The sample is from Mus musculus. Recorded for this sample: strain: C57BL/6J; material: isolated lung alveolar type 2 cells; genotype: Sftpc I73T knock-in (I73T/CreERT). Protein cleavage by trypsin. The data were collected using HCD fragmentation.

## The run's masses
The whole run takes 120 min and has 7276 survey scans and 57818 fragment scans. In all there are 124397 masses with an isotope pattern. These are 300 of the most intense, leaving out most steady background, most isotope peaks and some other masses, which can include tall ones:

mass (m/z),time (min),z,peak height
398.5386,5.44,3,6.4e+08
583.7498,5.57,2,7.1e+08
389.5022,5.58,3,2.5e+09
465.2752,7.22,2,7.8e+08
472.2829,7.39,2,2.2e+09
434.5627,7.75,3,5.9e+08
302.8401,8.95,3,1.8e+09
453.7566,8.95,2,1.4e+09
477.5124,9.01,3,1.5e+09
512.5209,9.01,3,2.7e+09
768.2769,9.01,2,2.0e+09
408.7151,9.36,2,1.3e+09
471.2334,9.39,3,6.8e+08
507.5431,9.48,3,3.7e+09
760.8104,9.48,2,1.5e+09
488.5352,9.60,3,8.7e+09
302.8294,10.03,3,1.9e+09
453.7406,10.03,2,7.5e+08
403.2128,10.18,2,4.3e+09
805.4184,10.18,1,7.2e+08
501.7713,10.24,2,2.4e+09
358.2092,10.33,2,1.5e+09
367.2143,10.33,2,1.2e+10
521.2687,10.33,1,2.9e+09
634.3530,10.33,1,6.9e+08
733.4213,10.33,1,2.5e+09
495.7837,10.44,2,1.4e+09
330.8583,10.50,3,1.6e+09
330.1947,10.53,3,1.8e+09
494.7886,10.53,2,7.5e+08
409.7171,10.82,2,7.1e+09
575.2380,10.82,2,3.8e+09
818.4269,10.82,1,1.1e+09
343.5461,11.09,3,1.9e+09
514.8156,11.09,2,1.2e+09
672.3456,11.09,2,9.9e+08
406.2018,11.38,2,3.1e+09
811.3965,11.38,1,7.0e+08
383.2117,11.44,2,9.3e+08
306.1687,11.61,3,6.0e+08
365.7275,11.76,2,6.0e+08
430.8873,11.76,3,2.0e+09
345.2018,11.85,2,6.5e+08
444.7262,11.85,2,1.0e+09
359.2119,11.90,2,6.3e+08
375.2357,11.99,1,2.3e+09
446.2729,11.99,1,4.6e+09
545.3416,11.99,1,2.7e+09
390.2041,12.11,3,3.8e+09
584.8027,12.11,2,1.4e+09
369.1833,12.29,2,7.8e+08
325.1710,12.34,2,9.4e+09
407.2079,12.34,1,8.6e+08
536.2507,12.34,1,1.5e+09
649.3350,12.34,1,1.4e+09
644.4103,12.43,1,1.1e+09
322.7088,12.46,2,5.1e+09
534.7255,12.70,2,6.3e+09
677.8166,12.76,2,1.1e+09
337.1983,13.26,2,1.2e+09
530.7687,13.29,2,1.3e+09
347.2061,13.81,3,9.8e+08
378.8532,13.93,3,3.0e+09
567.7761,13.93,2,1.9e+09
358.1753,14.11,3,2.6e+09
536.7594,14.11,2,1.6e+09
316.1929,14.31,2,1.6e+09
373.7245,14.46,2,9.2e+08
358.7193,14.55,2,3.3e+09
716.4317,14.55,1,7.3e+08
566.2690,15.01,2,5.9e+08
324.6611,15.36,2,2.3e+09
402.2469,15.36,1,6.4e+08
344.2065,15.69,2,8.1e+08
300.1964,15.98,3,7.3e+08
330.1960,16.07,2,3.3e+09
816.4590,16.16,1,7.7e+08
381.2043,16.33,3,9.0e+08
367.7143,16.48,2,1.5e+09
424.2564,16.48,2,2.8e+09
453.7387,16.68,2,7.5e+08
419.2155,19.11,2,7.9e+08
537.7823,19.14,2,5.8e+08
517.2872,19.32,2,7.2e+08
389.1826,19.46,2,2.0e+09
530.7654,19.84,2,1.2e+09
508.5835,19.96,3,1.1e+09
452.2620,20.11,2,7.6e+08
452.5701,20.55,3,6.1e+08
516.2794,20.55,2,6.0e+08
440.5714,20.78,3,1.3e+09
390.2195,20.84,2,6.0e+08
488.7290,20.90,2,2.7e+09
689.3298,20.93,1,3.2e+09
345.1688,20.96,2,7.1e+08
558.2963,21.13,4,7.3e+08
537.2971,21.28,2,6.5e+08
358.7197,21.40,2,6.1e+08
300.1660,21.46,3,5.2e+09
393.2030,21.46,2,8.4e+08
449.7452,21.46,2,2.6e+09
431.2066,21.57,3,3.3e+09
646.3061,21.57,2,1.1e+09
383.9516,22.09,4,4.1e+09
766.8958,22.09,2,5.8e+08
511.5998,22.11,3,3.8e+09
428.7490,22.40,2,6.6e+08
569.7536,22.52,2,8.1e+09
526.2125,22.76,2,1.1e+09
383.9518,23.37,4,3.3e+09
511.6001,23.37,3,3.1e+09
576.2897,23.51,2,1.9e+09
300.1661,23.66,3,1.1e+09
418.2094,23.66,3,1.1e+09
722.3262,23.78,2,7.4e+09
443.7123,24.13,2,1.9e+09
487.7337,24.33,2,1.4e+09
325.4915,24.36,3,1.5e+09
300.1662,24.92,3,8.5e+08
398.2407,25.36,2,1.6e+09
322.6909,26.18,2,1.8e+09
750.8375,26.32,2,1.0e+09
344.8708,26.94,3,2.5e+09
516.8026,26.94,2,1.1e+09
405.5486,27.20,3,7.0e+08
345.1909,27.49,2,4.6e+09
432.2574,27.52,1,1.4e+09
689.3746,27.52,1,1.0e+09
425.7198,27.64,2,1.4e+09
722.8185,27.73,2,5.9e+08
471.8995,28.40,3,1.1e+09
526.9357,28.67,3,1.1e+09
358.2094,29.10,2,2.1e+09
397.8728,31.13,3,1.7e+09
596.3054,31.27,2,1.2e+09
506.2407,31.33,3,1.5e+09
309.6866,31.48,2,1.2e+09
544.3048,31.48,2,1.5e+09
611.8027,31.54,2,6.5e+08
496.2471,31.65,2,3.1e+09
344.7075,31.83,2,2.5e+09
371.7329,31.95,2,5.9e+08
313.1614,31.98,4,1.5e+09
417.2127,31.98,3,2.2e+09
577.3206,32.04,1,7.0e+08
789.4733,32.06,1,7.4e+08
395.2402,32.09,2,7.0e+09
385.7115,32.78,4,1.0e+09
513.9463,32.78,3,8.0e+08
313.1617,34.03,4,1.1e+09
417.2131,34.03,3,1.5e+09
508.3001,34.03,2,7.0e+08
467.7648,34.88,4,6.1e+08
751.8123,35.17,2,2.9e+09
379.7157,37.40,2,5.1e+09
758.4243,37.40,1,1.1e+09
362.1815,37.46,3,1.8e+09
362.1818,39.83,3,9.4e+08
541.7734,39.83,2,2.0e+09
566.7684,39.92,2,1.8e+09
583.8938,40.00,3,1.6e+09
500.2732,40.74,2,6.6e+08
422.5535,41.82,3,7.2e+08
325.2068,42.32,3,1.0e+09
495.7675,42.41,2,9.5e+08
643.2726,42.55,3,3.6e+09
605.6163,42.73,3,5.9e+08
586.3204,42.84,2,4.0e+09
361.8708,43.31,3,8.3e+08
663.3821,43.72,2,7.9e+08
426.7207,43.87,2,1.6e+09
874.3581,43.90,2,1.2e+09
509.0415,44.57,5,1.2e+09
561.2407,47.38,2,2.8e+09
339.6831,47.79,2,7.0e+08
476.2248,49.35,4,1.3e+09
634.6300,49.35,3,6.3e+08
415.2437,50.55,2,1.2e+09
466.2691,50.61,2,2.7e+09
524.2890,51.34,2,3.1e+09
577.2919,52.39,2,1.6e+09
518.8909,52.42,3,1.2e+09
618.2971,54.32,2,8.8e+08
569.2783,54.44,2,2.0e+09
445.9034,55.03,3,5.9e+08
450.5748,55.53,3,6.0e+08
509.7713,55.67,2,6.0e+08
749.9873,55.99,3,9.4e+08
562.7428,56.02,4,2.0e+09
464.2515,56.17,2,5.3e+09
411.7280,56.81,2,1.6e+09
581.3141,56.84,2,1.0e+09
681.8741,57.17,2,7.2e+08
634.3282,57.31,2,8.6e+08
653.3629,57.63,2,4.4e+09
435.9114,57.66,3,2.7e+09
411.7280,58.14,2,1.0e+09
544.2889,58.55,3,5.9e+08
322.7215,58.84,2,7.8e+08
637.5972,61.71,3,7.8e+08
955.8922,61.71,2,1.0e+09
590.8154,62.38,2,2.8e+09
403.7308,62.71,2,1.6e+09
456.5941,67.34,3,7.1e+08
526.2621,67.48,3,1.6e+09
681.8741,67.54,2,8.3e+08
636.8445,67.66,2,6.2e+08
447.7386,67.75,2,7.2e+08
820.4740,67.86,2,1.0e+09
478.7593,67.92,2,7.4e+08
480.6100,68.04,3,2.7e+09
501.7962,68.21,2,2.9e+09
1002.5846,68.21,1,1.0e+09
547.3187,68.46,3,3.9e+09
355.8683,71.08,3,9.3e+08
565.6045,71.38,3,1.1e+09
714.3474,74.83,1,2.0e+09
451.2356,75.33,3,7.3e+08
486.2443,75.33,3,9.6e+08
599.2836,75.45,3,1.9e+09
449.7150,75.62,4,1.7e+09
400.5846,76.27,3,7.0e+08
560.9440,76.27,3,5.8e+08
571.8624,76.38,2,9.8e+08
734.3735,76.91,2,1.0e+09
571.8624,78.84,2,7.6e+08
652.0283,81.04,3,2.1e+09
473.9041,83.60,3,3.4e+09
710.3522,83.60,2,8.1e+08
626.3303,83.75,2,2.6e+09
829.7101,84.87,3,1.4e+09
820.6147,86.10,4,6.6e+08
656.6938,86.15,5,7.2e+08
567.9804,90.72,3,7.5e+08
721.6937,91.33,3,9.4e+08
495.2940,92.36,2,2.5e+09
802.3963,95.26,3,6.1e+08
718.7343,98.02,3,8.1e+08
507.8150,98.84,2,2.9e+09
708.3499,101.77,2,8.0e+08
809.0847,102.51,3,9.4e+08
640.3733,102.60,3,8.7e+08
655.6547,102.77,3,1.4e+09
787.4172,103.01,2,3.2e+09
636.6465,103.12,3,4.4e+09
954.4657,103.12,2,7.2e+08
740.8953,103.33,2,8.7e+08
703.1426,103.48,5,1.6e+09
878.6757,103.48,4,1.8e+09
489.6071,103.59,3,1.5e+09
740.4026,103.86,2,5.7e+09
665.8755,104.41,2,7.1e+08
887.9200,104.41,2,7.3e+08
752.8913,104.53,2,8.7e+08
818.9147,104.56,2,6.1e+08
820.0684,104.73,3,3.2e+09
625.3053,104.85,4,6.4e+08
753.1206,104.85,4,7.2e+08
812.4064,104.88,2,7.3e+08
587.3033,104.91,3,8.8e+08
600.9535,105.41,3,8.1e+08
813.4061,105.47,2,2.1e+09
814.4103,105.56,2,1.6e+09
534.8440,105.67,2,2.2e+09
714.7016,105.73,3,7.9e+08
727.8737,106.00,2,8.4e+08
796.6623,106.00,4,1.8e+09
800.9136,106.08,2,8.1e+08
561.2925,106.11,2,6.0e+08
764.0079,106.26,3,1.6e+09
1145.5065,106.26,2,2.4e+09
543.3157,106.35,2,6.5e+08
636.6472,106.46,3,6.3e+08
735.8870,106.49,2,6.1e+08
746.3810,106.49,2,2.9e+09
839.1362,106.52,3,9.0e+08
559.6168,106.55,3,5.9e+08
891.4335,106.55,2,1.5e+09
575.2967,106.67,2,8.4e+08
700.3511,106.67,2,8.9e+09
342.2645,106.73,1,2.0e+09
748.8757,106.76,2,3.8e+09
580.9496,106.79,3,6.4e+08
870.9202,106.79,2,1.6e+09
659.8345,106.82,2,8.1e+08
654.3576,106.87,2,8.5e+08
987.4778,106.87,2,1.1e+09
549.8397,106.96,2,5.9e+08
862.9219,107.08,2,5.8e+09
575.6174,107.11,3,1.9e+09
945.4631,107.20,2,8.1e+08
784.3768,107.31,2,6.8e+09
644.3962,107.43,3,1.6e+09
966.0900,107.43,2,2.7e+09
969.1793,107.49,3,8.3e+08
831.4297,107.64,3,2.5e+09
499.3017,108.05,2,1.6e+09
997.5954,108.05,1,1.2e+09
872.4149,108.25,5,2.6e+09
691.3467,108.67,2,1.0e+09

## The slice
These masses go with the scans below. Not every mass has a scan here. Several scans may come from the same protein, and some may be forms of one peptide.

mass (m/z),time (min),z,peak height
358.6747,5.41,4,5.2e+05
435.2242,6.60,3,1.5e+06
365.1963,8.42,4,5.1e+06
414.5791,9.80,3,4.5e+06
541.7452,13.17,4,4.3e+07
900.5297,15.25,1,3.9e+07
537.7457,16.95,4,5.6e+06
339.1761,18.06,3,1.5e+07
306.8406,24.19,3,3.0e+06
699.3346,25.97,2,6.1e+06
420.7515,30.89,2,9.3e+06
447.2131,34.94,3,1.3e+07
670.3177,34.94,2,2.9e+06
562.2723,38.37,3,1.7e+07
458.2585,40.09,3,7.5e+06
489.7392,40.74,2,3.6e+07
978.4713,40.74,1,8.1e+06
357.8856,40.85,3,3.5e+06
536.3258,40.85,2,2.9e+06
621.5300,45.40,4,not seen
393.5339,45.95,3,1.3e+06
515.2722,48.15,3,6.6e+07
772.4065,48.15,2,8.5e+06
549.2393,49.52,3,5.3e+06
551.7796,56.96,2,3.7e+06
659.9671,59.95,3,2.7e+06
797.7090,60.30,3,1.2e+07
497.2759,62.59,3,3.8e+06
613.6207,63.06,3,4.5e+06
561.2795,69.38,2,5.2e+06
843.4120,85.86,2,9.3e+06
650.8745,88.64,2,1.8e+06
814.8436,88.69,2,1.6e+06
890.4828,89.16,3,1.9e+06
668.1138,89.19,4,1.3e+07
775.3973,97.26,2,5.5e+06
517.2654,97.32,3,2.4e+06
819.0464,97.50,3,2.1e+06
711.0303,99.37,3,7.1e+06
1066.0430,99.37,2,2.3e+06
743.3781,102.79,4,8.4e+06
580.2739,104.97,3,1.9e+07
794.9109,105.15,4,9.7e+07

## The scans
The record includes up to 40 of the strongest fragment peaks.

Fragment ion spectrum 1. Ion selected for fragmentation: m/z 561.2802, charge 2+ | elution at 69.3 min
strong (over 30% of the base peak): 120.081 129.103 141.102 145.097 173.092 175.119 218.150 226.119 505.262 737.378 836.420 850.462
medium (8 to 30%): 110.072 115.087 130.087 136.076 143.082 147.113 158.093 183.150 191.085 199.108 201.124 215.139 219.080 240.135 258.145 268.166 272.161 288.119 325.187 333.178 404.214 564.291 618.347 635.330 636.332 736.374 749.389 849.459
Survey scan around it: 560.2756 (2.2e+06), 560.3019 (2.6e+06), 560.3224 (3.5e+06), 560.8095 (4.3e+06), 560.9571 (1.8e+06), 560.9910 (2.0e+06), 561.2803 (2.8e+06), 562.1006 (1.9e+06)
Peptide: DGISMLTADAK, 99%
Source protein: Junctional adhesion molecule A (F11r, O88792)
Explained peaks:
129.103  y1-H2O
130.087  y1-NH3
147.113  y1
201.124  y2-NH3
218.150  y2
258.145  a3
288.119  TAD internal
333.178  y3
404.214  y4
505.262  y5
618.347  y6
749.389  y7
836.420  y8

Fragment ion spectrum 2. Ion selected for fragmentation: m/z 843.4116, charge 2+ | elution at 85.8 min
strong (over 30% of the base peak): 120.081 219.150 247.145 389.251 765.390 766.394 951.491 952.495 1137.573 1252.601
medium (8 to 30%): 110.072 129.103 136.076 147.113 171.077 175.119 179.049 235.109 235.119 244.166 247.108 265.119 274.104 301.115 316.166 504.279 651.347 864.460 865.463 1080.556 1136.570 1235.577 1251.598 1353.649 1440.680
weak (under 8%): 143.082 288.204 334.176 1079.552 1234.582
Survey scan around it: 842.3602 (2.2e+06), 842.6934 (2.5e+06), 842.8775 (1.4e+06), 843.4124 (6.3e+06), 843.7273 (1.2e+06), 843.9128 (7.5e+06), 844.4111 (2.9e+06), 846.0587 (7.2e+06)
Peptide: VFSTN(+0.98)GQSVNFDTIR, 95%
Source protein: Pulmonary surfactant-associated protein A (Sftpa1, P35242)
Explained peaks:
120.081  imm(F)
175.119  y1
219.150  a2
235.109  FS internal
247.145  b2
274.104  TN(+0.98)G internal
288.204  y2
301.115  N(+0.98)GQ internal
316.166  b3-H2O
334.176  b3
389.251  y3
504.279  y4
651.347  y5
765.390  y6
864.460  y7
951.491  y8
1079.552  y9
1136.570  y10
1234.582  y11-NH3
1235.577  y11-NH3 13C
1251.598  y11

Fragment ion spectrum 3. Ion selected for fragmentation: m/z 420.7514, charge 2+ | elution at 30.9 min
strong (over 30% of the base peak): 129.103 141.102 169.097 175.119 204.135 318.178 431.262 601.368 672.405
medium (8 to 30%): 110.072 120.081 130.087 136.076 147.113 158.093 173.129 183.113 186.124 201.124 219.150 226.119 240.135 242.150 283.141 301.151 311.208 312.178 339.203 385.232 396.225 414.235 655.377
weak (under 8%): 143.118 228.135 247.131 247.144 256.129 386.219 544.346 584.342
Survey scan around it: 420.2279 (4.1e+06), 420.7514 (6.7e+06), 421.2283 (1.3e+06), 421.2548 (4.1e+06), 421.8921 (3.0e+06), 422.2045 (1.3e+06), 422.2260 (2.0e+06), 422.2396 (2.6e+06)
Peptide: APAGILNGK, 99%
Source protein: C-1-tetrahydrofolate synthase, cytoplasmic (Mthfd1, Q922D8)
Explained peaks:
129.103  y1-H2O
130.087  y1-NH3
141.102  a2
147.113  y1
169.097  b2
186.124  y2-H2O
204.135  y2
226.119  PAG internal
228.135  LN internal
240.135  b3
242.150  AGI internal
301.151  y3-NH3
318.178  y3
339.203  PAGI internal
385.232  y8++
414.235  y4-NH3
431.262  y4
544.346  y5
584.342  y6-NH3
601.368  y6
655.377  y7-NH3
672.405  y7

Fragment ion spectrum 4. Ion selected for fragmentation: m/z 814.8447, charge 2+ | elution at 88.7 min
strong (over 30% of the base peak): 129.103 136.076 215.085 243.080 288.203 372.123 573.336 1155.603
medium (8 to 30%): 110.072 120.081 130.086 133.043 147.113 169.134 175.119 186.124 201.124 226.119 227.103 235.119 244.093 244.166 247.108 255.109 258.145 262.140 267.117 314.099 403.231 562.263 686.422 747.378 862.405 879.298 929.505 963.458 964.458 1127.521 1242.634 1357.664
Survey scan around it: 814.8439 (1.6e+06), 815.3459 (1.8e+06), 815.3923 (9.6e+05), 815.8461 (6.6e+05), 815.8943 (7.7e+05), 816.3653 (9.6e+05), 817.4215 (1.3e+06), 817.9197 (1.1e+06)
Peptide: C(+39.99)VEMYTDGKWNDK, 75%
Source protein: Pulmonary surfactant-associated protein A (Sftpa1, P35242), if the peptide is right
Explained peaks:
129.103  y1-H2O
130.086  y1-NH3
136.076  imm(Y)
147.113  y1
215.085  a2
243.080  b2
262.140  y2
372.123  b3
562.263  y4
747.378  y6
862.405  y7
963.458  y8

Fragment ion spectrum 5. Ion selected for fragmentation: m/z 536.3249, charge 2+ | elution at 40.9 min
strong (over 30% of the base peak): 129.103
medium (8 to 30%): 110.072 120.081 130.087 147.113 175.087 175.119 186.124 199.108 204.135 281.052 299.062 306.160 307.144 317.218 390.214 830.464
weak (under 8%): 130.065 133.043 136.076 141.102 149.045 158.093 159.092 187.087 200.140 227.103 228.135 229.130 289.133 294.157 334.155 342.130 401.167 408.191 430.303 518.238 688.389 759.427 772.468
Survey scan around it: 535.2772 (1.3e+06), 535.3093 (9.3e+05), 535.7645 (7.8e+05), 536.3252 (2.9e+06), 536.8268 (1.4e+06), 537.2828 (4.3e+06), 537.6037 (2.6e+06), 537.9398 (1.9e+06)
Peptide: LKAAEEIGIK, 98%
Source protein: C-1-tetrahydrofolate synthase, cytoplasmic (Mthfd1, Q922D8)
Explained peaks:
129.103  y1-H2O
130.087  y1-NH3
147.113  y1
317.218  y3
430.303  y4
688.389  y6
759.427  y7
830.464  y8

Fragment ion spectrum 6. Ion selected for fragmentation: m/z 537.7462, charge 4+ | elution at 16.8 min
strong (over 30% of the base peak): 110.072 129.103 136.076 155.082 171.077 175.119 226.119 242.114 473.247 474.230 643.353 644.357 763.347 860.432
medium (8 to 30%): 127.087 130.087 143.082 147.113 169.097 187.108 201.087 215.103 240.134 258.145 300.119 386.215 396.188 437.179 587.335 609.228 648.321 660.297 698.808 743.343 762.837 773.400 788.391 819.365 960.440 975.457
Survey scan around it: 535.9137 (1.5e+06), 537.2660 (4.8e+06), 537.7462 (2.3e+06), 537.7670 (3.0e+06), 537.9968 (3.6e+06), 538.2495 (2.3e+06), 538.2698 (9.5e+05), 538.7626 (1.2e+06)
Peptide: DGLPGAP(+15.99)GAP(+15.99)GEHGDKGEP(+15.99)GER, 35%
Source protein: Pulmonary surfactant-associated protein A (Sftpa1, P35242), if the peptide is right
Explained peaks:
110.072  imm(H)
175.119  y1
226.119  PGA internal
242.114  GAP(+15.99) internal
258.145  a3
300.119  P(+15.99)GE internal
396.188  PGAP(+15.99)G internal
437.179  P(+15.99)GEH internal
474.230  y4
609.228  P(+15.99)GEHGD internal
660.297  y6
698.808  y13++
762.837  y15++
788.391  y7
819.365  y16++
960.440  y9

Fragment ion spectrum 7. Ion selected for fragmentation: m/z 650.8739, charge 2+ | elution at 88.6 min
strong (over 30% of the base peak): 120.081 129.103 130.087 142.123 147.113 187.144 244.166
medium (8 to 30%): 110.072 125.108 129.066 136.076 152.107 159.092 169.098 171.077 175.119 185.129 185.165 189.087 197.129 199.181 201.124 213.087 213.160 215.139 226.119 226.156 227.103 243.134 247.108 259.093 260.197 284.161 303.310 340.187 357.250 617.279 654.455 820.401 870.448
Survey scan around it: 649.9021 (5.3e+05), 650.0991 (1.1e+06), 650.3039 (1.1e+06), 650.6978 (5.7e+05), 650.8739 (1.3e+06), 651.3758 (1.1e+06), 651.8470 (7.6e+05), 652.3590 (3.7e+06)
Peptide: LTSSEEIALLPK, 90%
Source protein: 5-formyltetrahydrofolate cyclo-ligase (Mthfs, Q9D110)
Explained peaks:
129.103  y1-H2O
130.087  y1-NH3
147.113  y1
187.144  a2
197.129  b2-H2O
215.139  b2
226.156  y2-H2O
244.166  y2
284.161  b3-H2O
357.250  y3
654.455  y6

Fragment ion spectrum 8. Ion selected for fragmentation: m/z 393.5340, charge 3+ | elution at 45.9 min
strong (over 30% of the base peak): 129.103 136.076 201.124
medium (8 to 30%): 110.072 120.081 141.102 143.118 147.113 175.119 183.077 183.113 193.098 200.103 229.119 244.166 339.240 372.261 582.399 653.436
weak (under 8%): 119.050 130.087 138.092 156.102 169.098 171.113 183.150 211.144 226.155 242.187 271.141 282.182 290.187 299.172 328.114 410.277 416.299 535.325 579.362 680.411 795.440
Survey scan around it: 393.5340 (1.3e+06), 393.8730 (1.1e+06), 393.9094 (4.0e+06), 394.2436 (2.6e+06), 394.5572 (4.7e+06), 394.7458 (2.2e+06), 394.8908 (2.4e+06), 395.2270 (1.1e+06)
Peptide: GYYDTYLKR, 99%
Source protein: 5-formyltetrahydrofolate cyclo-ligase (Mthfs, Q9D110)
Explained peaks:
136.076  imm(Y)
175.119  y1
193.098  a2
290.187  y4++
416.299  y3
579.362  y4
680.411  y5
795.440  y6

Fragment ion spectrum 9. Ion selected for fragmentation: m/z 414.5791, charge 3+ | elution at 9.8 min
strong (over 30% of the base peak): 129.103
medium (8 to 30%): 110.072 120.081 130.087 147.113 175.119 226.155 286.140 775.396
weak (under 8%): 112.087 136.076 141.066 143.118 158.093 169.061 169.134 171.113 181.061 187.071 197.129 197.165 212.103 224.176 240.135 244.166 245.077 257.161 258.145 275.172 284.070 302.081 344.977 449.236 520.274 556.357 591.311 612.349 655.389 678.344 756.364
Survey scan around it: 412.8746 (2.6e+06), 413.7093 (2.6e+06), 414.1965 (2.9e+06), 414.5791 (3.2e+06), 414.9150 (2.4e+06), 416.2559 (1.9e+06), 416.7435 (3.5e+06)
Peptide: KLPKPSAASSQK, 99%
Source protein: Isoform 2 of Outer dense fiber protein 2 (Odf2, A3KGV1-2) (or a close relative)
Explained peaks:
129.103  y1-H2O
130.087  y1-NH3
147.113  y1
224.176  b2-H2O
257.161  y2-H2O
258.145  y2-NH3
275.172  y2
449.236  y4
520.274  y5
591.311  y6
678.344  y7
775.396  y8

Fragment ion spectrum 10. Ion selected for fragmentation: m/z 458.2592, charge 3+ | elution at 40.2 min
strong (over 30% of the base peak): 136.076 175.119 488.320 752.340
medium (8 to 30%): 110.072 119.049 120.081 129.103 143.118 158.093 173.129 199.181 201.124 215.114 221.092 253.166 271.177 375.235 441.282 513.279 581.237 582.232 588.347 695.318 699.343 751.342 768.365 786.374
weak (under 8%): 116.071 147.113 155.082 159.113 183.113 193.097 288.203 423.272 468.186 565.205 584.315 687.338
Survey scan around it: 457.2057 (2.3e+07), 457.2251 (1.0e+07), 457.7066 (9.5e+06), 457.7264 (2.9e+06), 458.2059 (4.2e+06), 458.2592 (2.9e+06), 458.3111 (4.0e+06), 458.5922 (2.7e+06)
Peptide: IRQDADSVITVR, 99%
Source protein: Golgi resident protein GCP60 (Acbd3, Q8BMP6)
Explained peaks:
158.093  y1-NH3
175.119  y1
253.166  b2-NH3
375.235  y3
488.320  y4
513.279  b4
584.315  b5
699.343  b6
768.365  b7-H2O
786.374  b7

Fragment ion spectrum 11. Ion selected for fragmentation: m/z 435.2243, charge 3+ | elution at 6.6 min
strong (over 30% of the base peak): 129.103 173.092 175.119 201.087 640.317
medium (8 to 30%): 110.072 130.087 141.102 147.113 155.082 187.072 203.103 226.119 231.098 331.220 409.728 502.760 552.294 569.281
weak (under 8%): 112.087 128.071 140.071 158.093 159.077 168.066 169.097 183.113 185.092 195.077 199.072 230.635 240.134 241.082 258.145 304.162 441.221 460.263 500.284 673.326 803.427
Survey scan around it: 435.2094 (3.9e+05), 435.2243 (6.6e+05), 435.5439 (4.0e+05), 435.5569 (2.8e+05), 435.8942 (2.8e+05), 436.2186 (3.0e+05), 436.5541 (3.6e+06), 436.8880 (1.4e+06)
Peptide: AEVGEKTEERR, 99%
Source protein: Lamina-associated polypeptide 2, isoforms beta/delta/epsilon/gamma (Tmpo, Q61029)
Explained peaks:
112.087  imm(R-NH3)
158.093  y1-NH3
173.092  a2
175.119  y1
201.087  b2
230.635  y3++
331.220  y2
409.728  y6++
460.263  y3
502.760  y8++
552.294  y9++
673.326  y5-NH3

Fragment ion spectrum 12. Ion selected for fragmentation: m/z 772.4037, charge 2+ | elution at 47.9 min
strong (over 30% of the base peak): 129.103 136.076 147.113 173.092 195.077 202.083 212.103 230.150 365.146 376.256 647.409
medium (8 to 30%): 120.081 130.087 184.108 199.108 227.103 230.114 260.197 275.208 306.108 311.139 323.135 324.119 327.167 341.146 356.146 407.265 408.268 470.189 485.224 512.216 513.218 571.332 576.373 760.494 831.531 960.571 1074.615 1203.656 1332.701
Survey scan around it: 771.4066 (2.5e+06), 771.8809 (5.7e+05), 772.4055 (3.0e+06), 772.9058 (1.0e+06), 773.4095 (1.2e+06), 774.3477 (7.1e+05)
Peptide: NPEENEAIASITKK, 99%
Source protein: Pulmonary surfactant-associated protein A (Sftpa1, P35242)
Explained peaks:
129.103  y1-H2O
130.087  y1-NH3
147.113  y1
184.108  a2
195.077  b2-NH3
199.108  PE-CO internal
212.103  b2
227.103  PE internal
230.150  TK internal
275.208  y2
323.135  b3-H2O
324.119  b3-NH3
341.146  b3
356.146  PEE internal
376.256  y3
407.265  y8-H2O++
470.189  b4
576.373  y5
647.409  y6
760.494  y7
831.531  y8
960.571  y9
1074.615  y10
1203.656  y11
1332.701  y12

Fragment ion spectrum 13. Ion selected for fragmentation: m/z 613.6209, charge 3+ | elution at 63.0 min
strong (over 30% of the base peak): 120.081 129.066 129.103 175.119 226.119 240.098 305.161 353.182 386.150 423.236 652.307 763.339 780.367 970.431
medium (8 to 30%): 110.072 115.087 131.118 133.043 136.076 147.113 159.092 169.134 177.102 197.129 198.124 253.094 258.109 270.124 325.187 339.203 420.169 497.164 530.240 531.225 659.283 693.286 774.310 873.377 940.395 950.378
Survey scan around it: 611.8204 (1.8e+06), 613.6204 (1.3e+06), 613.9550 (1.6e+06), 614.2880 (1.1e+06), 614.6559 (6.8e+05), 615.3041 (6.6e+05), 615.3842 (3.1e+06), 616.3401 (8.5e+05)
Peptide: EQIC(+57.02)PQIPVDEHDMK, 99%
Source protein: 5-formyltetrahydrofolate cyclo-ligase (Mthfs, Q9D110)
Explained peaks:
110.072  imm(H)
129.103  y1-H2O
133.043  imm(C(cam))
147.113  y1
240.098  b2-H2O
258.109  b2
339.203  PQI internal
353.182  b3-H2O
386.150  C(+57.02)PQ internal
497.164  DEHD internal
530.240  y4
531.225  b4
659.283  y5
693.286  PVDEHD internal
774.310  y6
873.377  y7
970.431  y8

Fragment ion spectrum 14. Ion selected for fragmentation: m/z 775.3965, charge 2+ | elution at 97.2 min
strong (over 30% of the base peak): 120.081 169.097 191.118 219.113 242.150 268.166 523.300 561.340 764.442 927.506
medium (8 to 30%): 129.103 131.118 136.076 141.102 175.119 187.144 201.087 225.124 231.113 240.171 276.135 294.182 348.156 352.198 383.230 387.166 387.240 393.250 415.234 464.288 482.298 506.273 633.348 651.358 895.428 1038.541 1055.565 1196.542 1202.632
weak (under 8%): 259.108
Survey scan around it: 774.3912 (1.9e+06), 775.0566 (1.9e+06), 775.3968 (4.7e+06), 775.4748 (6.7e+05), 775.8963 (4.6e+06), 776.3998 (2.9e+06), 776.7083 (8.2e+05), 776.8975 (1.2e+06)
Peptide: FAEFQYLQPGPPR, 99%
Source protein: Cell cycle and apoptosis regulator protein 2 (Ccar2, Q8VDP4)
Explained peaks:
120.081  imm(F)
136.076  imm(Y)
175.119  y1
191.118  a2
201.087  AE internal
219.113  b2
242.150  LQ internal
276.135  FQ internal
348.156  b3
352.198  y3-NH3
506.273  y5-NH3
523.300  y5
651.358  y6
764.442  y7
927.506  y8
1038.541  y9-NH3
1055.565  y9
1202.632  y10

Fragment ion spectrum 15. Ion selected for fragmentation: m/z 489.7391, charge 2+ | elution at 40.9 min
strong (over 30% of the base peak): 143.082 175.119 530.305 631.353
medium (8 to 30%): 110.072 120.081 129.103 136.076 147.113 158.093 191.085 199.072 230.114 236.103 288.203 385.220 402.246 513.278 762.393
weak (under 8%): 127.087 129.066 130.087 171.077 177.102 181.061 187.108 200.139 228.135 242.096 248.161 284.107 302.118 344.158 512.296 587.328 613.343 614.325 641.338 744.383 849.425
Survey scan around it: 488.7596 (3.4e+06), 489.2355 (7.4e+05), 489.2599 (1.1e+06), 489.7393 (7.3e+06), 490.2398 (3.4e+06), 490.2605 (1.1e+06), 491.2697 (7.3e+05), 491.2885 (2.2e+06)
Peptide: (+42.01)-SSMTQNLR, 99%
Source protein: Acyl-coenzyme A thioesterase 13 (Acot13, Q9CQR4)
Explained peaks:
158.093  y1-NH3
175.119  y1
199.072  b2-H2O
200.139  NL-CO internal
228.135  NL internal
230.114  TQ internal
288.203  y2
344.158  TQN internal
385.220  y3-NH3
402.246  y3
512.296  y4-H2O
513.278  y4-NH3
530.305  y4
613.343  y5-H2O
614.325  y5-NH3
631.353  y5
744.383  y6-H2O
762.393  y6
849.425  y7

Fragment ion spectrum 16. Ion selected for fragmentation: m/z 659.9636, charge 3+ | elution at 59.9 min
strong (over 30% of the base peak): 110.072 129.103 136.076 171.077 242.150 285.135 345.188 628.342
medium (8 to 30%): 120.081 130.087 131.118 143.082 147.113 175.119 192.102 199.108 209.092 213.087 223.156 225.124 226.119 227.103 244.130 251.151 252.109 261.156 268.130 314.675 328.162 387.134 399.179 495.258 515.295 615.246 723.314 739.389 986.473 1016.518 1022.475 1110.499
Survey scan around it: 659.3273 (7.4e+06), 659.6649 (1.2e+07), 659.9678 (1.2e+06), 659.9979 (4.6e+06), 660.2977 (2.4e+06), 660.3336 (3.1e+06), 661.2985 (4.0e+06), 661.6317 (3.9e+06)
Peptide: GDP(+15.99)GPPGPM(+15.99)GPP(+15.99)GGMP(+15.99)GLP(+15.99)GR, 15%; else GDPGPP(+15.99)GPM(+15.99)GPP(+15.99)GGMP(+15.99)GLP(+15.99)GR, 15%
The site of the modification is ambiguous.
Source protein: Pulmonary surfactant-associated protein A (Sftpa1, P35242), if the peptide is right
Explained peaks, taking the likeliest candidate:
175.119  y1
268.130  P(+15.99)GP internal
314.675  y6++
328.162  y3-NH3
345.188  y3
515.295  y5
628.342  y6
986.473  y10

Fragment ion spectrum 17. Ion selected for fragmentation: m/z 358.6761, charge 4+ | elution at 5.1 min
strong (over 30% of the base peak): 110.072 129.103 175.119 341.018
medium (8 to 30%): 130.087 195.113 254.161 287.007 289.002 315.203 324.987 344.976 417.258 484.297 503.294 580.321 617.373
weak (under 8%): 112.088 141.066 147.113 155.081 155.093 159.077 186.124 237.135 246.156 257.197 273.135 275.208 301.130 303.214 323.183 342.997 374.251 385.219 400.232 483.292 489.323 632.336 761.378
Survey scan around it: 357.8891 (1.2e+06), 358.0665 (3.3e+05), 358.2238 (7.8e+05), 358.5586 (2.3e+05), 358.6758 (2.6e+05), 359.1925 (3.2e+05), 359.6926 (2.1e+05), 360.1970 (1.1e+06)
Peptide: RPSSGGEEEEKAR, 99%
Source protein: Cell cycle and apoptosis regulator protein 2 (Ccar2, Q8VDP4)
Explained peaks:
112.088  imm(R-NH3)
175.119  y1
237.135  b2-NH3
246.156  y2
254.161  b2
323.183  b3-H2O
374.251  y3
503.294  y4
632.336  y5
761.378  y6

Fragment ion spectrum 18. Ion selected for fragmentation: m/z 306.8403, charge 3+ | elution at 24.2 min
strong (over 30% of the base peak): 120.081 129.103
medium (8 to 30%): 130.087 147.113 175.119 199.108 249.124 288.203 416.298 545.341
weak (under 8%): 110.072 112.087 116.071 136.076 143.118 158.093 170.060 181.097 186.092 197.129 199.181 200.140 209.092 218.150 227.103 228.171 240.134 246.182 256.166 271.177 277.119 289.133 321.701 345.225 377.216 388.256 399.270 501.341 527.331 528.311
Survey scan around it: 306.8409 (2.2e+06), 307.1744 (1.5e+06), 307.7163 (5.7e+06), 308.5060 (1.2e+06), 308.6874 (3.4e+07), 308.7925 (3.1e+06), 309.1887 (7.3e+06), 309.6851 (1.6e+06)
Peptide: FEPEKLR, 99%
Source protein: Calponin-1 (Cnn1, Q08091)
Explained peaks:
112.087  imm(R-NH3)
120.081  imm(F)
158.093  y1-NH3
175.119  y1
199.108  EP-CO internal
200.140  y3-NH3++
209.092  EP-H2O internal
227.103  EP internal
249.124  a2
271.177  y2-NH3
277.119  b2
288.203  y2
321.701  y5++
377.216  y6-H2O++
399.270  y3-NH3
416.298  y3
527.331  y4-H2O
528.311  y4-NH3
545.341  y4

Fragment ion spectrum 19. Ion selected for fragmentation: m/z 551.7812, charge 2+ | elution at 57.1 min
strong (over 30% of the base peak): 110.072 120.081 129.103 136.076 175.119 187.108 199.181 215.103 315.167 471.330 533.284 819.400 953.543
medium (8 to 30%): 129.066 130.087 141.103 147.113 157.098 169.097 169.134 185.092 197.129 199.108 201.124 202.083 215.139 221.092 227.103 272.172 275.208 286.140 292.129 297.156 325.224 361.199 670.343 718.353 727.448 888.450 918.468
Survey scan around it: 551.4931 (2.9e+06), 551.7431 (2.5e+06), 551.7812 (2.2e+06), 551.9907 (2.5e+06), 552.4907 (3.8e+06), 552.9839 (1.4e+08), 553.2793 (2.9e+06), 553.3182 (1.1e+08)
Peptide: SPVTVEEWR, 99%
Source protein: Centrosomal protein of 89 kDa (Cep89, Q9CZX2)
Explained peaks:
157.098  a2
175.119  y1
185.092  b2
361.199  y2
718.353  y5
819.400  y6
918.468  y7

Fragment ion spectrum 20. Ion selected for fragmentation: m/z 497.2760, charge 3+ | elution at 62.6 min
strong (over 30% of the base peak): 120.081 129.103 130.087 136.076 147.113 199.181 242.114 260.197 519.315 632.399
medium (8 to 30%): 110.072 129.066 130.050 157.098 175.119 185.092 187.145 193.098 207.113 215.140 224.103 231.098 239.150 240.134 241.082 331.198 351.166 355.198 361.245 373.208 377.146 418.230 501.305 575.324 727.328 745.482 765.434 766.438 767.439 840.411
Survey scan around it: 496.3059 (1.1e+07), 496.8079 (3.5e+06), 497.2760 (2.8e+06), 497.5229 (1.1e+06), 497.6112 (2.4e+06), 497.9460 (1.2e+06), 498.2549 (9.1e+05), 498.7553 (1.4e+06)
Peptide: QKTEEELLGTTLK, 99%
Source protein: Carboxylesterase 1E (Ces1e, Q64176)
Explained peaks:
129.103  y1-H2O
130.087  y1-NH3
147.113  y1
239.150  b2-H2O
240.134  b2-NH3
260.197  y2
361.245  y3
373.208  LGTT internal
501.305  y5-H2O
519.315  y5
632.399  y6
727.328  b6-H2O
745.482  y7
840.411  b7-H2O

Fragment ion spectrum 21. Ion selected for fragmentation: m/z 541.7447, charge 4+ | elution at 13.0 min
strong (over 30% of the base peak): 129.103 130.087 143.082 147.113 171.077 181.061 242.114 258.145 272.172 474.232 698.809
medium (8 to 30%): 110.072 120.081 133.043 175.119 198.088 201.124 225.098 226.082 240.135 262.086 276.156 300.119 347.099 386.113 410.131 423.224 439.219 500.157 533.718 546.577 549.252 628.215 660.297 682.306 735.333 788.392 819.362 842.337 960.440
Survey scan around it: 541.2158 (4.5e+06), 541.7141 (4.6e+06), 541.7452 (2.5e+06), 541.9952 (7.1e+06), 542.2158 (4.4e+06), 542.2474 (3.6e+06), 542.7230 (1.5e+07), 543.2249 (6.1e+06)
Peptide: DGLP(+15.99)GAP(+15.99)GAP(+15.99)GEHGDKGEP(+15.99)GER, 35%
Source protein: Pulmonary surfactant-associated protein A (Sftpa1, P35242), if the peptide is right
Explained peaks:
110.072  imm(H)
175.119  y1
242.114  P(+15.99)GA internal
258.145  a3
300.119  P(+15.99)GE internal
474.232  y4
546.577  y16+++
549.252  y10++
660.297  y6
698.809  y13++
788.392  y7
819.362  y16++
960.440  y9

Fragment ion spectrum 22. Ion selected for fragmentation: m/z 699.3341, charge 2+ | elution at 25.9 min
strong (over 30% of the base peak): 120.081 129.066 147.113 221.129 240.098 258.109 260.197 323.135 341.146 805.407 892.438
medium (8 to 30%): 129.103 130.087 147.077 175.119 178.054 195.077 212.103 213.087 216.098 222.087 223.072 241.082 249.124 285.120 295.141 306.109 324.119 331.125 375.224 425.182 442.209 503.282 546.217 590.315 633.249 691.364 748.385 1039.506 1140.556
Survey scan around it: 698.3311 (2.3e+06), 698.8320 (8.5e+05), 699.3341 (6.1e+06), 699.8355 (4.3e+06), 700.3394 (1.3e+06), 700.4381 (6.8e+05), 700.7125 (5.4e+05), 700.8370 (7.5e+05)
Peptide: EQTFSGGTSQDIK, 99%
Source protein: Thyroid hormone receptor-associated protein 3 (Thrap3, Q569Z6)
Explained peaks:
120.081  imm(F)
129.103  y1-H2O
130.087  y1-NH3
147.113  y1
216.098  SQ internal
221.129  TF-CO internal
240.098  b2-H2O
241.082  b2-NH3
249.124  TF internal
258.109  b2
260.197  y2
331.125  SQD internal
341.146  b3-H2O
375.224  y3
503.282  y4
590.315  y5
633.249  b6-NH3
691.364  y6
748.385  y7
805.407  y8
892.438  y9
1039.506  y10
1140.556  y11

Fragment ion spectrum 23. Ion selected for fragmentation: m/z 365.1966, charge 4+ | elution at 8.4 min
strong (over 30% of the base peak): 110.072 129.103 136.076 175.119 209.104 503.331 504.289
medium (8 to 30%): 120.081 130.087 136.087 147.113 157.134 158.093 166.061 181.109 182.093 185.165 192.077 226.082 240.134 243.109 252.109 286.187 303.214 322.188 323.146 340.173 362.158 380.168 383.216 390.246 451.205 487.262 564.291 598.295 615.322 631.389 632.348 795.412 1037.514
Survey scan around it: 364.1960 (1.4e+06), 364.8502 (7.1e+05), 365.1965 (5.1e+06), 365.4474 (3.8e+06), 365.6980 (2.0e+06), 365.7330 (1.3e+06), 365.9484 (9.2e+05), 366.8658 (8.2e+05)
Peptide: VIAHNQYQNSKR, 99%
Source protein: 5-formyltetrahydrofolate cyclo-ligase (Mthfs, Q9D110)
Explained peaks:
110.072  imm(H)
136.076  imm(Y)
158.093  y1-NH3
175.119  y1
181.109  AH-CO internal
185.165  a2
209.104  AH internal
243.109  NQ internal
252.109  HN internal
286.187  y2-NH3
303.214  y2
322.188  IAH internal
323.146  AHN internal
380.168  HNQ internal
390.246  y3
451.205  AHNQ internal
487.262  y4-NH3
504.289  y4
615.322  y5-NH3
632.348  y5
795.412  y6
1037.514  y8

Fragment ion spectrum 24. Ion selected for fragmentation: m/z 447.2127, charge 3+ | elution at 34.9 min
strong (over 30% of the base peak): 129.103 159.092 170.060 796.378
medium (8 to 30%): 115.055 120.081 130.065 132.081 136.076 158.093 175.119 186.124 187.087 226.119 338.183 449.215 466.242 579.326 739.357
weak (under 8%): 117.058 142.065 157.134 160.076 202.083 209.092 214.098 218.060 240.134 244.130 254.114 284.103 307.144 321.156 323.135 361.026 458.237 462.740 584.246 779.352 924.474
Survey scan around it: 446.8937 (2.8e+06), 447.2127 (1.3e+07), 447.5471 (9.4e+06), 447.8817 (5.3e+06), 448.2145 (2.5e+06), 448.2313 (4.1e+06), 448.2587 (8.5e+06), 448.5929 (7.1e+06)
Peptide: WNDKGC(+57.02)LQYR, 99%
Source protein: Pulmonary surfactant-associated protein A (Sftpa1, P35242)
Explained peaks:
136.076  imm(Y)
158.093  y1-NH3
159.092  imm(W)
175.119  y1
186.124  KG internal
218.060  GC(+57.02) internal
244.130  DK internal
284.103  b2-NH3
321.156  y2-NH3
338.183  y2
449.215  y3-NH3
462.740  y7++
466.242  y3
579.326  y4
584.246  b5-NH3
739.357  y5
779.352  y6-NH3
796.378  y6
924.474  y7

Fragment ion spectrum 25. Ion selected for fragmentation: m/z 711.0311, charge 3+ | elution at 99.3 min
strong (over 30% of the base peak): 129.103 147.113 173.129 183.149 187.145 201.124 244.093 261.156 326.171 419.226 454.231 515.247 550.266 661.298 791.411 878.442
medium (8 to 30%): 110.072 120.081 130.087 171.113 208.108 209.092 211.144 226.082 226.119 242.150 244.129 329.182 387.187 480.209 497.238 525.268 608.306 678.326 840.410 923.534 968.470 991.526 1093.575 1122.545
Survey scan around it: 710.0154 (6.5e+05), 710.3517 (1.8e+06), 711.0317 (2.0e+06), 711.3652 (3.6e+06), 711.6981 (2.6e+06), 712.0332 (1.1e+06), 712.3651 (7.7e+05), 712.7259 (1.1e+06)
Peptide: LGTDQPLDQATISLQMGTNK, 99%
Source protein: Calponin-1 (Cnn1, Q08091)
Explained peaks:
129.103  y1-H2O
130.087  y1-NH3
147.113  y1
171.113  b2
173.129  IS-CO internal
183.149  PL-CO internal
201.124  IS internal
211.144  PL internal
226.119  QP internal
242.150  LQ internal
244.093  DQ internal
244.129  y2-NH3
261.156  y2
326.171  PLD internal
329.182  SLQ internal
387.187  b4
419.226  y4
454.231  DQPL internal
497.238  b5-H2O
515.247  b5
525.268  PLDQA internal
550.266  y5
661.298  y6-NH3
678.326  y6
791.411  y7
840.410  b8
878.442  y8
968.470  b9
991.526  y9
1122.545  b11-H2O

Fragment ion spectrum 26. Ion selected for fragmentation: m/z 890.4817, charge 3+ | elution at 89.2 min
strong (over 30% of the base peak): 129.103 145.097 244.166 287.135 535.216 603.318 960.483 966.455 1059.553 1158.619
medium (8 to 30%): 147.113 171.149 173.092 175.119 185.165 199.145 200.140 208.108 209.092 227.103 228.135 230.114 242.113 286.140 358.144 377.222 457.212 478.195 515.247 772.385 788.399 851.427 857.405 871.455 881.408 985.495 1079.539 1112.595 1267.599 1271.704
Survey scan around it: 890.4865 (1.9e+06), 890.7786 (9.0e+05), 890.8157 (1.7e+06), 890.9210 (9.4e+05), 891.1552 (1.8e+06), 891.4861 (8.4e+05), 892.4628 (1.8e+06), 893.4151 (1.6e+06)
Peptide: TANLDKEVNKGDILVVATGQPEMVK, 99%
Source protein: C-1-tetrahydrofolate synthase, cytoplasmic (Mthfd1, Q922D8)
Explained peaks:
129.103  y1-H2O
145.097  a2
147.113  y1
171.149  VV-CO internal
173.092  b2
199.145  VV internal
200.140  NL-CO internal
209.092  PE-H2O internal
227.103  PE internal
228.135  NL internal
230.114  ATG internal
286.140  GDI internal
287.135  b3
358.144  PEM internal
377.222  y3
457.212  PEMV internal
515.247  b5
603.318  y5
772.385  b7
788.399  y7
871.455  b8
960.483  y9
985.495  b9
1059.553  y10
1158.619  y11
1271.704  y12

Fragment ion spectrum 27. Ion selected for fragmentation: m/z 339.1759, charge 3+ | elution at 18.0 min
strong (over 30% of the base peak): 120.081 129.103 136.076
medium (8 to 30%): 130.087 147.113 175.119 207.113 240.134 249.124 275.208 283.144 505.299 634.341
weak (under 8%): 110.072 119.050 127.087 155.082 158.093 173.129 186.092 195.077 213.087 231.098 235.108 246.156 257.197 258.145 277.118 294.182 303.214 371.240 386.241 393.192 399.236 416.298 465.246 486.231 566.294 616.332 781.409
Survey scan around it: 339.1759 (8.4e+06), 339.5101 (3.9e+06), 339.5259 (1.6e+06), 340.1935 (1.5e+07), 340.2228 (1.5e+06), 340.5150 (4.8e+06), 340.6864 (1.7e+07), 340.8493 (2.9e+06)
Peptide: AYFETEKK, 99%
Source protein: Eukaryotic peptide chain release factor GTP-binding subunit ERF3A (Gspt1, Q8R050) (or a close relative)
Explained peaks:
120.081  imm(F)
129.103  y1-H2O
130.087  y1-NH3
136.076  imm(Y)
147.113  y1
207.113  a2
213.087  ET-H2O internal
231.098  ET internal
235.108  b2
240.134  EK-H2O internal
249.124  FE-CO internal
257.197  y2-H2O
258.145  EK internal
275.208  y2
277.118  FE internal
386.241  y3-H2O
505.299  y4
616.332  y5-H2O
634.341  y5
781.409  y6

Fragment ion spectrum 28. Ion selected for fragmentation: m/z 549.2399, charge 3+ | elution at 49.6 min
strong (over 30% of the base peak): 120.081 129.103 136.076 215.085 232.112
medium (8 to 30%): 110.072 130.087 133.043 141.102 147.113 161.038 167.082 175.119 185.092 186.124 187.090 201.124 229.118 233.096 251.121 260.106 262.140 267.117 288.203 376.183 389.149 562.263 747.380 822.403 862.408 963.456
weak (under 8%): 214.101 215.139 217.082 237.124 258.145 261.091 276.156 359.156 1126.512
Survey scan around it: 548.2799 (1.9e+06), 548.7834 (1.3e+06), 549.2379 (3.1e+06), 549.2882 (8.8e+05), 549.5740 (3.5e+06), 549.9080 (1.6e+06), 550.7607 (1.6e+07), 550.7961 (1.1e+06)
Peptide: C(+57.02)VEMYTDGKWNDK, 99%
Source protein: Pulmonary surfactant-associated protein A (Sftpa1, P35242)
Explained peaks:
129.103  y1-H2O
130.087  y1-NH3
133.043  a1
136.076  imm(Y)
147.113  y1
186.124  GK internal
201.124  VE-CO internal
217.082  TD internal
229.118  VE internal
232.112  a2
233.096  EM-CO internal
260.106  b2
261.091  EM internal
262.140  y2
359.156  y3-NH3
376.183  y3
389.149  b3
562.263  y4
747.380  y6
862.408  y7
963.456  y8
1126.512  y9

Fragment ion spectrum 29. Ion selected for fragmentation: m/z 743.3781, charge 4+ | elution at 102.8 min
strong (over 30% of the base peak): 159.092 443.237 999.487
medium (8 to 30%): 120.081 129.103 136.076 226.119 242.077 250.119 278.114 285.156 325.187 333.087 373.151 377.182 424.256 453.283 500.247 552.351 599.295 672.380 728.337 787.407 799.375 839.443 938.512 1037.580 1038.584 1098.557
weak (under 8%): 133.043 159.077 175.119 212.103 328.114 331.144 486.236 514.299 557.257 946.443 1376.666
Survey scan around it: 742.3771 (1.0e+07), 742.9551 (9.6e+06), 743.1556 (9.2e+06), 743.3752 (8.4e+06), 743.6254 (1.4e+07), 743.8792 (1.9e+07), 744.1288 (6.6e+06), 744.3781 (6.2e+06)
Peptide: GEWIKPGAVVIDC(+57.02)GINYVPDDTKPNGR, 90%
Source protein: C-1-tetrahydrofolate synthase, cytoplasmic (Mthfd1, Q922D8)
Explained peaks:
133.043  imm(C(cam))
136.076  imm(Y)
159.077  a2
159.092  imm(W)
175.119  y1
212.103  PN internal
226.119  PGA internal
250.119  NY-CO internal
278.114  NY internal
285.156  GIN internal
325.187  PGAV internal
328.114  PDD internal
331.144  C(+57.02)GI internal
333.087  DC(+57.02)G internal
373.151  b3
377.182  NYV internal
424.256  PGAVV internal
443.237  y4
486.236  b4
500.247  y9++
557.257  PDDTK internal
672.380  y6
787.407  y7
839.443  b8
938.512  b9
999.487  y9
1037.580  b10
1038.584  b10 13C
1098.557  y10

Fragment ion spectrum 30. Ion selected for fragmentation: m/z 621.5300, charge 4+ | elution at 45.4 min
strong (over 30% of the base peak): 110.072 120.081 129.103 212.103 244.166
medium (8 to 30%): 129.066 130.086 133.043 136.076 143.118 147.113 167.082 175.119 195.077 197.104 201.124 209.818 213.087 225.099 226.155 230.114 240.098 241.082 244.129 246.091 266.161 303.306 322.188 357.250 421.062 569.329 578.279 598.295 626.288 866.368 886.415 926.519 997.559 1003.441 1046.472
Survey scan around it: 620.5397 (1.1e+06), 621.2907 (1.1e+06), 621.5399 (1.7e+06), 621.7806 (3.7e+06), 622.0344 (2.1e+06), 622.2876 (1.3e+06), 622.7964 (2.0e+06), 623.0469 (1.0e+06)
Peptide: no reliable match

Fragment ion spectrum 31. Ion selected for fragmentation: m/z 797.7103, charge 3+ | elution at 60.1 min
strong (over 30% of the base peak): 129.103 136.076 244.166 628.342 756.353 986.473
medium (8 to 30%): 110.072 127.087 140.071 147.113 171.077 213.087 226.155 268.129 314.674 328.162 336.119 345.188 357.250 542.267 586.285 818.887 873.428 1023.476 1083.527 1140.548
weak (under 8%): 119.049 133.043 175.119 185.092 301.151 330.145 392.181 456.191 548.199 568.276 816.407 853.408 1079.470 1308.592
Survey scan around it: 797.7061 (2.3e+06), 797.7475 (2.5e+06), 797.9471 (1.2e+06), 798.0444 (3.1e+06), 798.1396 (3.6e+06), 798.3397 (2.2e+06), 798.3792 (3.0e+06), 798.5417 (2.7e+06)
Peptide: DGIKGDP(+15.99)GPP(+15.99)GPMGPP(+15.99)GGMP(+15.99)GLP(+15.99)GR, 70%
Source protein: Pulmonary surfactant-associated protein A (Sftpa1, P35242), if the peptide is right
Explained peaks:
171.077  P(+15.99)G internal
175.119  y1
268.129  b3-H2O
301.151  KGD internal
314.674  y6++
328.162  y3-NH3
345.188  y3
456.191  P(+15.99)GPMG internal
542.267  y11++
568.276  b6-H2O
586.285  b6
628.342  y6
756.353  b8
816.407  y8
853.408  b9
873.428  y9
986.473  y10
1023.476  b11
1083.527  y11
1140.548  y12
1308.592  b14

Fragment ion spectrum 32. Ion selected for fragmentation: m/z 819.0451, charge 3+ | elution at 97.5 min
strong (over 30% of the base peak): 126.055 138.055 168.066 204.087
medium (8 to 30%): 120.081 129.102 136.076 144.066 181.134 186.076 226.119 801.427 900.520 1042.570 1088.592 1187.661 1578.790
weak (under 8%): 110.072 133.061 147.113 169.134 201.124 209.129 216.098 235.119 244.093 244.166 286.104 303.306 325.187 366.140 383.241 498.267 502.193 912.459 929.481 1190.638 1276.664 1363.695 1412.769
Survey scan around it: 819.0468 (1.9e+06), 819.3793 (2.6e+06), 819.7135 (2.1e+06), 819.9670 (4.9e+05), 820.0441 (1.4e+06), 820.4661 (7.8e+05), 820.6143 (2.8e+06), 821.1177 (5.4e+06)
Peptide: none found

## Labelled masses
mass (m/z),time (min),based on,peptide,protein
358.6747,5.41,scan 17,RPSSGGEEEEKAR,Ccar2
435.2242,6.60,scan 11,AEVGEKTEERR,Tmpo
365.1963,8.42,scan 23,VIAHNQYQNSKR,Mthfs
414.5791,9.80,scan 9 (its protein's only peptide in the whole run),KLPKPSAASSQK,Odf2 (or a close relative) (rests on one peptide)
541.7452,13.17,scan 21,DGLP(+15.99)GAP(+15.99)GAP(+15.99)GEHGDKGEP(+15.99)GER (only a guess),"Sftpa1, if the peptide is right"
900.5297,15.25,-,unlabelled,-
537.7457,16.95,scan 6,DGLPGAP(+15.99)GAP(+15.99)GEHGDKGEP(+15.99)GER (only a guess),"Sftpa1, if the peptide is right"
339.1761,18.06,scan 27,AYFETEKK,Gspt1 (or a close relative)
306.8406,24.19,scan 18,FEPEKLR,Cnn1
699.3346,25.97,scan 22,EQTFSGGTSQDIK,Thrap3
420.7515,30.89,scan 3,APAGILNGK,Mthfd1
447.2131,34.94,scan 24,WNDKGC(+57.02)LQYR,Sftpa1
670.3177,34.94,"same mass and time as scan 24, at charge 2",WNDKGC(+57.02)LQYR,Sftpa1
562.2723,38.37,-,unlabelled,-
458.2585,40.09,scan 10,IRQDADSVITVR,Acbd3
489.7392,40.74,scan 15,(+42.01)-SSMTQNLR,Acot13
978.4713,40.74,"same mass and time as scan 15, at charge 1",(+42.01)-SSMTQNLR,Acot13
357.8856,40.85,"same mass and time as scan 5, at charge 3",LKAAEEIGIK,Mthfd1
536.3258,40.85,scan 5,LKAAEEIGIK,Mthfd1
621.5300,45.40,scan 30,unlabelled,-
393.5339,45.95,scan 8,GYYDTYLKR,Mthfs
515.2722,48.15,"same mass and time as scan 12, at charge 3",NPEENEAIASITKK,Sftpa1
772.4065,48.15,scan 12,NPEENEAIASITKK,Sftpa1
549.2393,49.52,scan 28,C(+57.02)VEMYTDGKWNDK,Sftpa1
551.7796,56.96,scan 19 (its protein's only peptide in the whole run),SPVTVEEWR,Cep89 (rests on one peptide)
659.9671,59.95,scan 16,GDP(+15.99)GPPGPM(+15.99)GPP(+15.99)GGMP(+15.99)GLP(+15.99)GR (only a guess),"Sftpa1, if the peptide is right"
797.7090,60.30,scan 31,DGIKGDP(+15.99)GPP(+15.99)GPMGPP(+15.99)GGMP(+15.99)GLP(+15.99)GR (uncertain),"Sftpa1, if the peptide is right"
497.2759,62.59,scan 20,QKTEEELLGTTLK,Ces1e
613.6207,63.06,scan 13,EQIC(+57.02)PQIPVDEHDMK,Mthfs
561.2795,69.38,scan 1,DGISMLTADAK,F11r
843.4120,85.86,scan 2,VFSTN(+0.98)GQSVNFDTIR,Sftpa1
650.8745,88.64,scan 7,LTSSEEIALLPK,Mthfs
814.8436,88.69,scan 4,C(+39.99)VEMYTDGKWNDK (uncertain),"Sftpa1, if the peptide is right"
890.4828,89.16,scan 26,TANLDKEVNKGDILVVATGQPEMVK,Mthfd1
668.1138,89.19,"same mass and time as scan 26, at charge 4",TANLDKEVNKGDILVVATGQPEMVK,Mthfd1
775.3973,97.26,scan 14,FAEFQYLQPGPPR,Ccar2
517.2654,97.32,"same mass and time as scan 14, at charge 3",FAEFQYLQPGPPR,Ccar2
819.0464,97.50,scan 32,unlabelled,-
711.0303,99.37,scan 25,LGTDQPLDQATISLQMGTNK,Cnn1
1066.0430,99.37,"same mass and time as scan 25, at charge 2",LGTDQPLDQATISLQMGTNK,Cnn1
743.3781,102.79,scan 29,GEWIKPGAVVIDC(+57.02)GINYVPDDTKPNGR,Mthfd1
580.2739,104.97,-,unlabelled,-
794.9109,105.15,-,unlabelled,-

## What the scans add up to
- Scans 2, 12, 24 and 28: 4 peptides of Pulmonary surfactant-associated protein A (Sftpa1, P35242). These scans cover residues 138-152, 167-180 and 224-242 of its 248 residues. Scans 4, 6, 16, 21 and 31 may belong here too.
- Scans 3, 5, 26 and 29: 4 peptides of C-1-tetrahydrofolate synthase, cytoplasmic (Mthfd1, Q922D8). These scans cover residues 2-10, 57-66 and 199-250 of its 935 residues.
- Scans 7, 8, 13 and 23: 4 peptides of 5-formyltetrahydrofolate cyclo-ligase (Mthfs, Q9D110). These scans cover residues 40-51, 95-106, 151-159 and 177-191 of its 203 residues.
- Scans 14 and 17: 2 peptides of Cell cycle and apoptosis regulator protein 2 (Ccar2, Q8VDP4). These scans cover residues 405-417 and 623-635 of its 922 residues.
- Scans 18 and 25: 2 peptides of Calponin-1 (Cnn1, Q08091). These scans cover residues 152-158 and 193-212 of its 297 residues.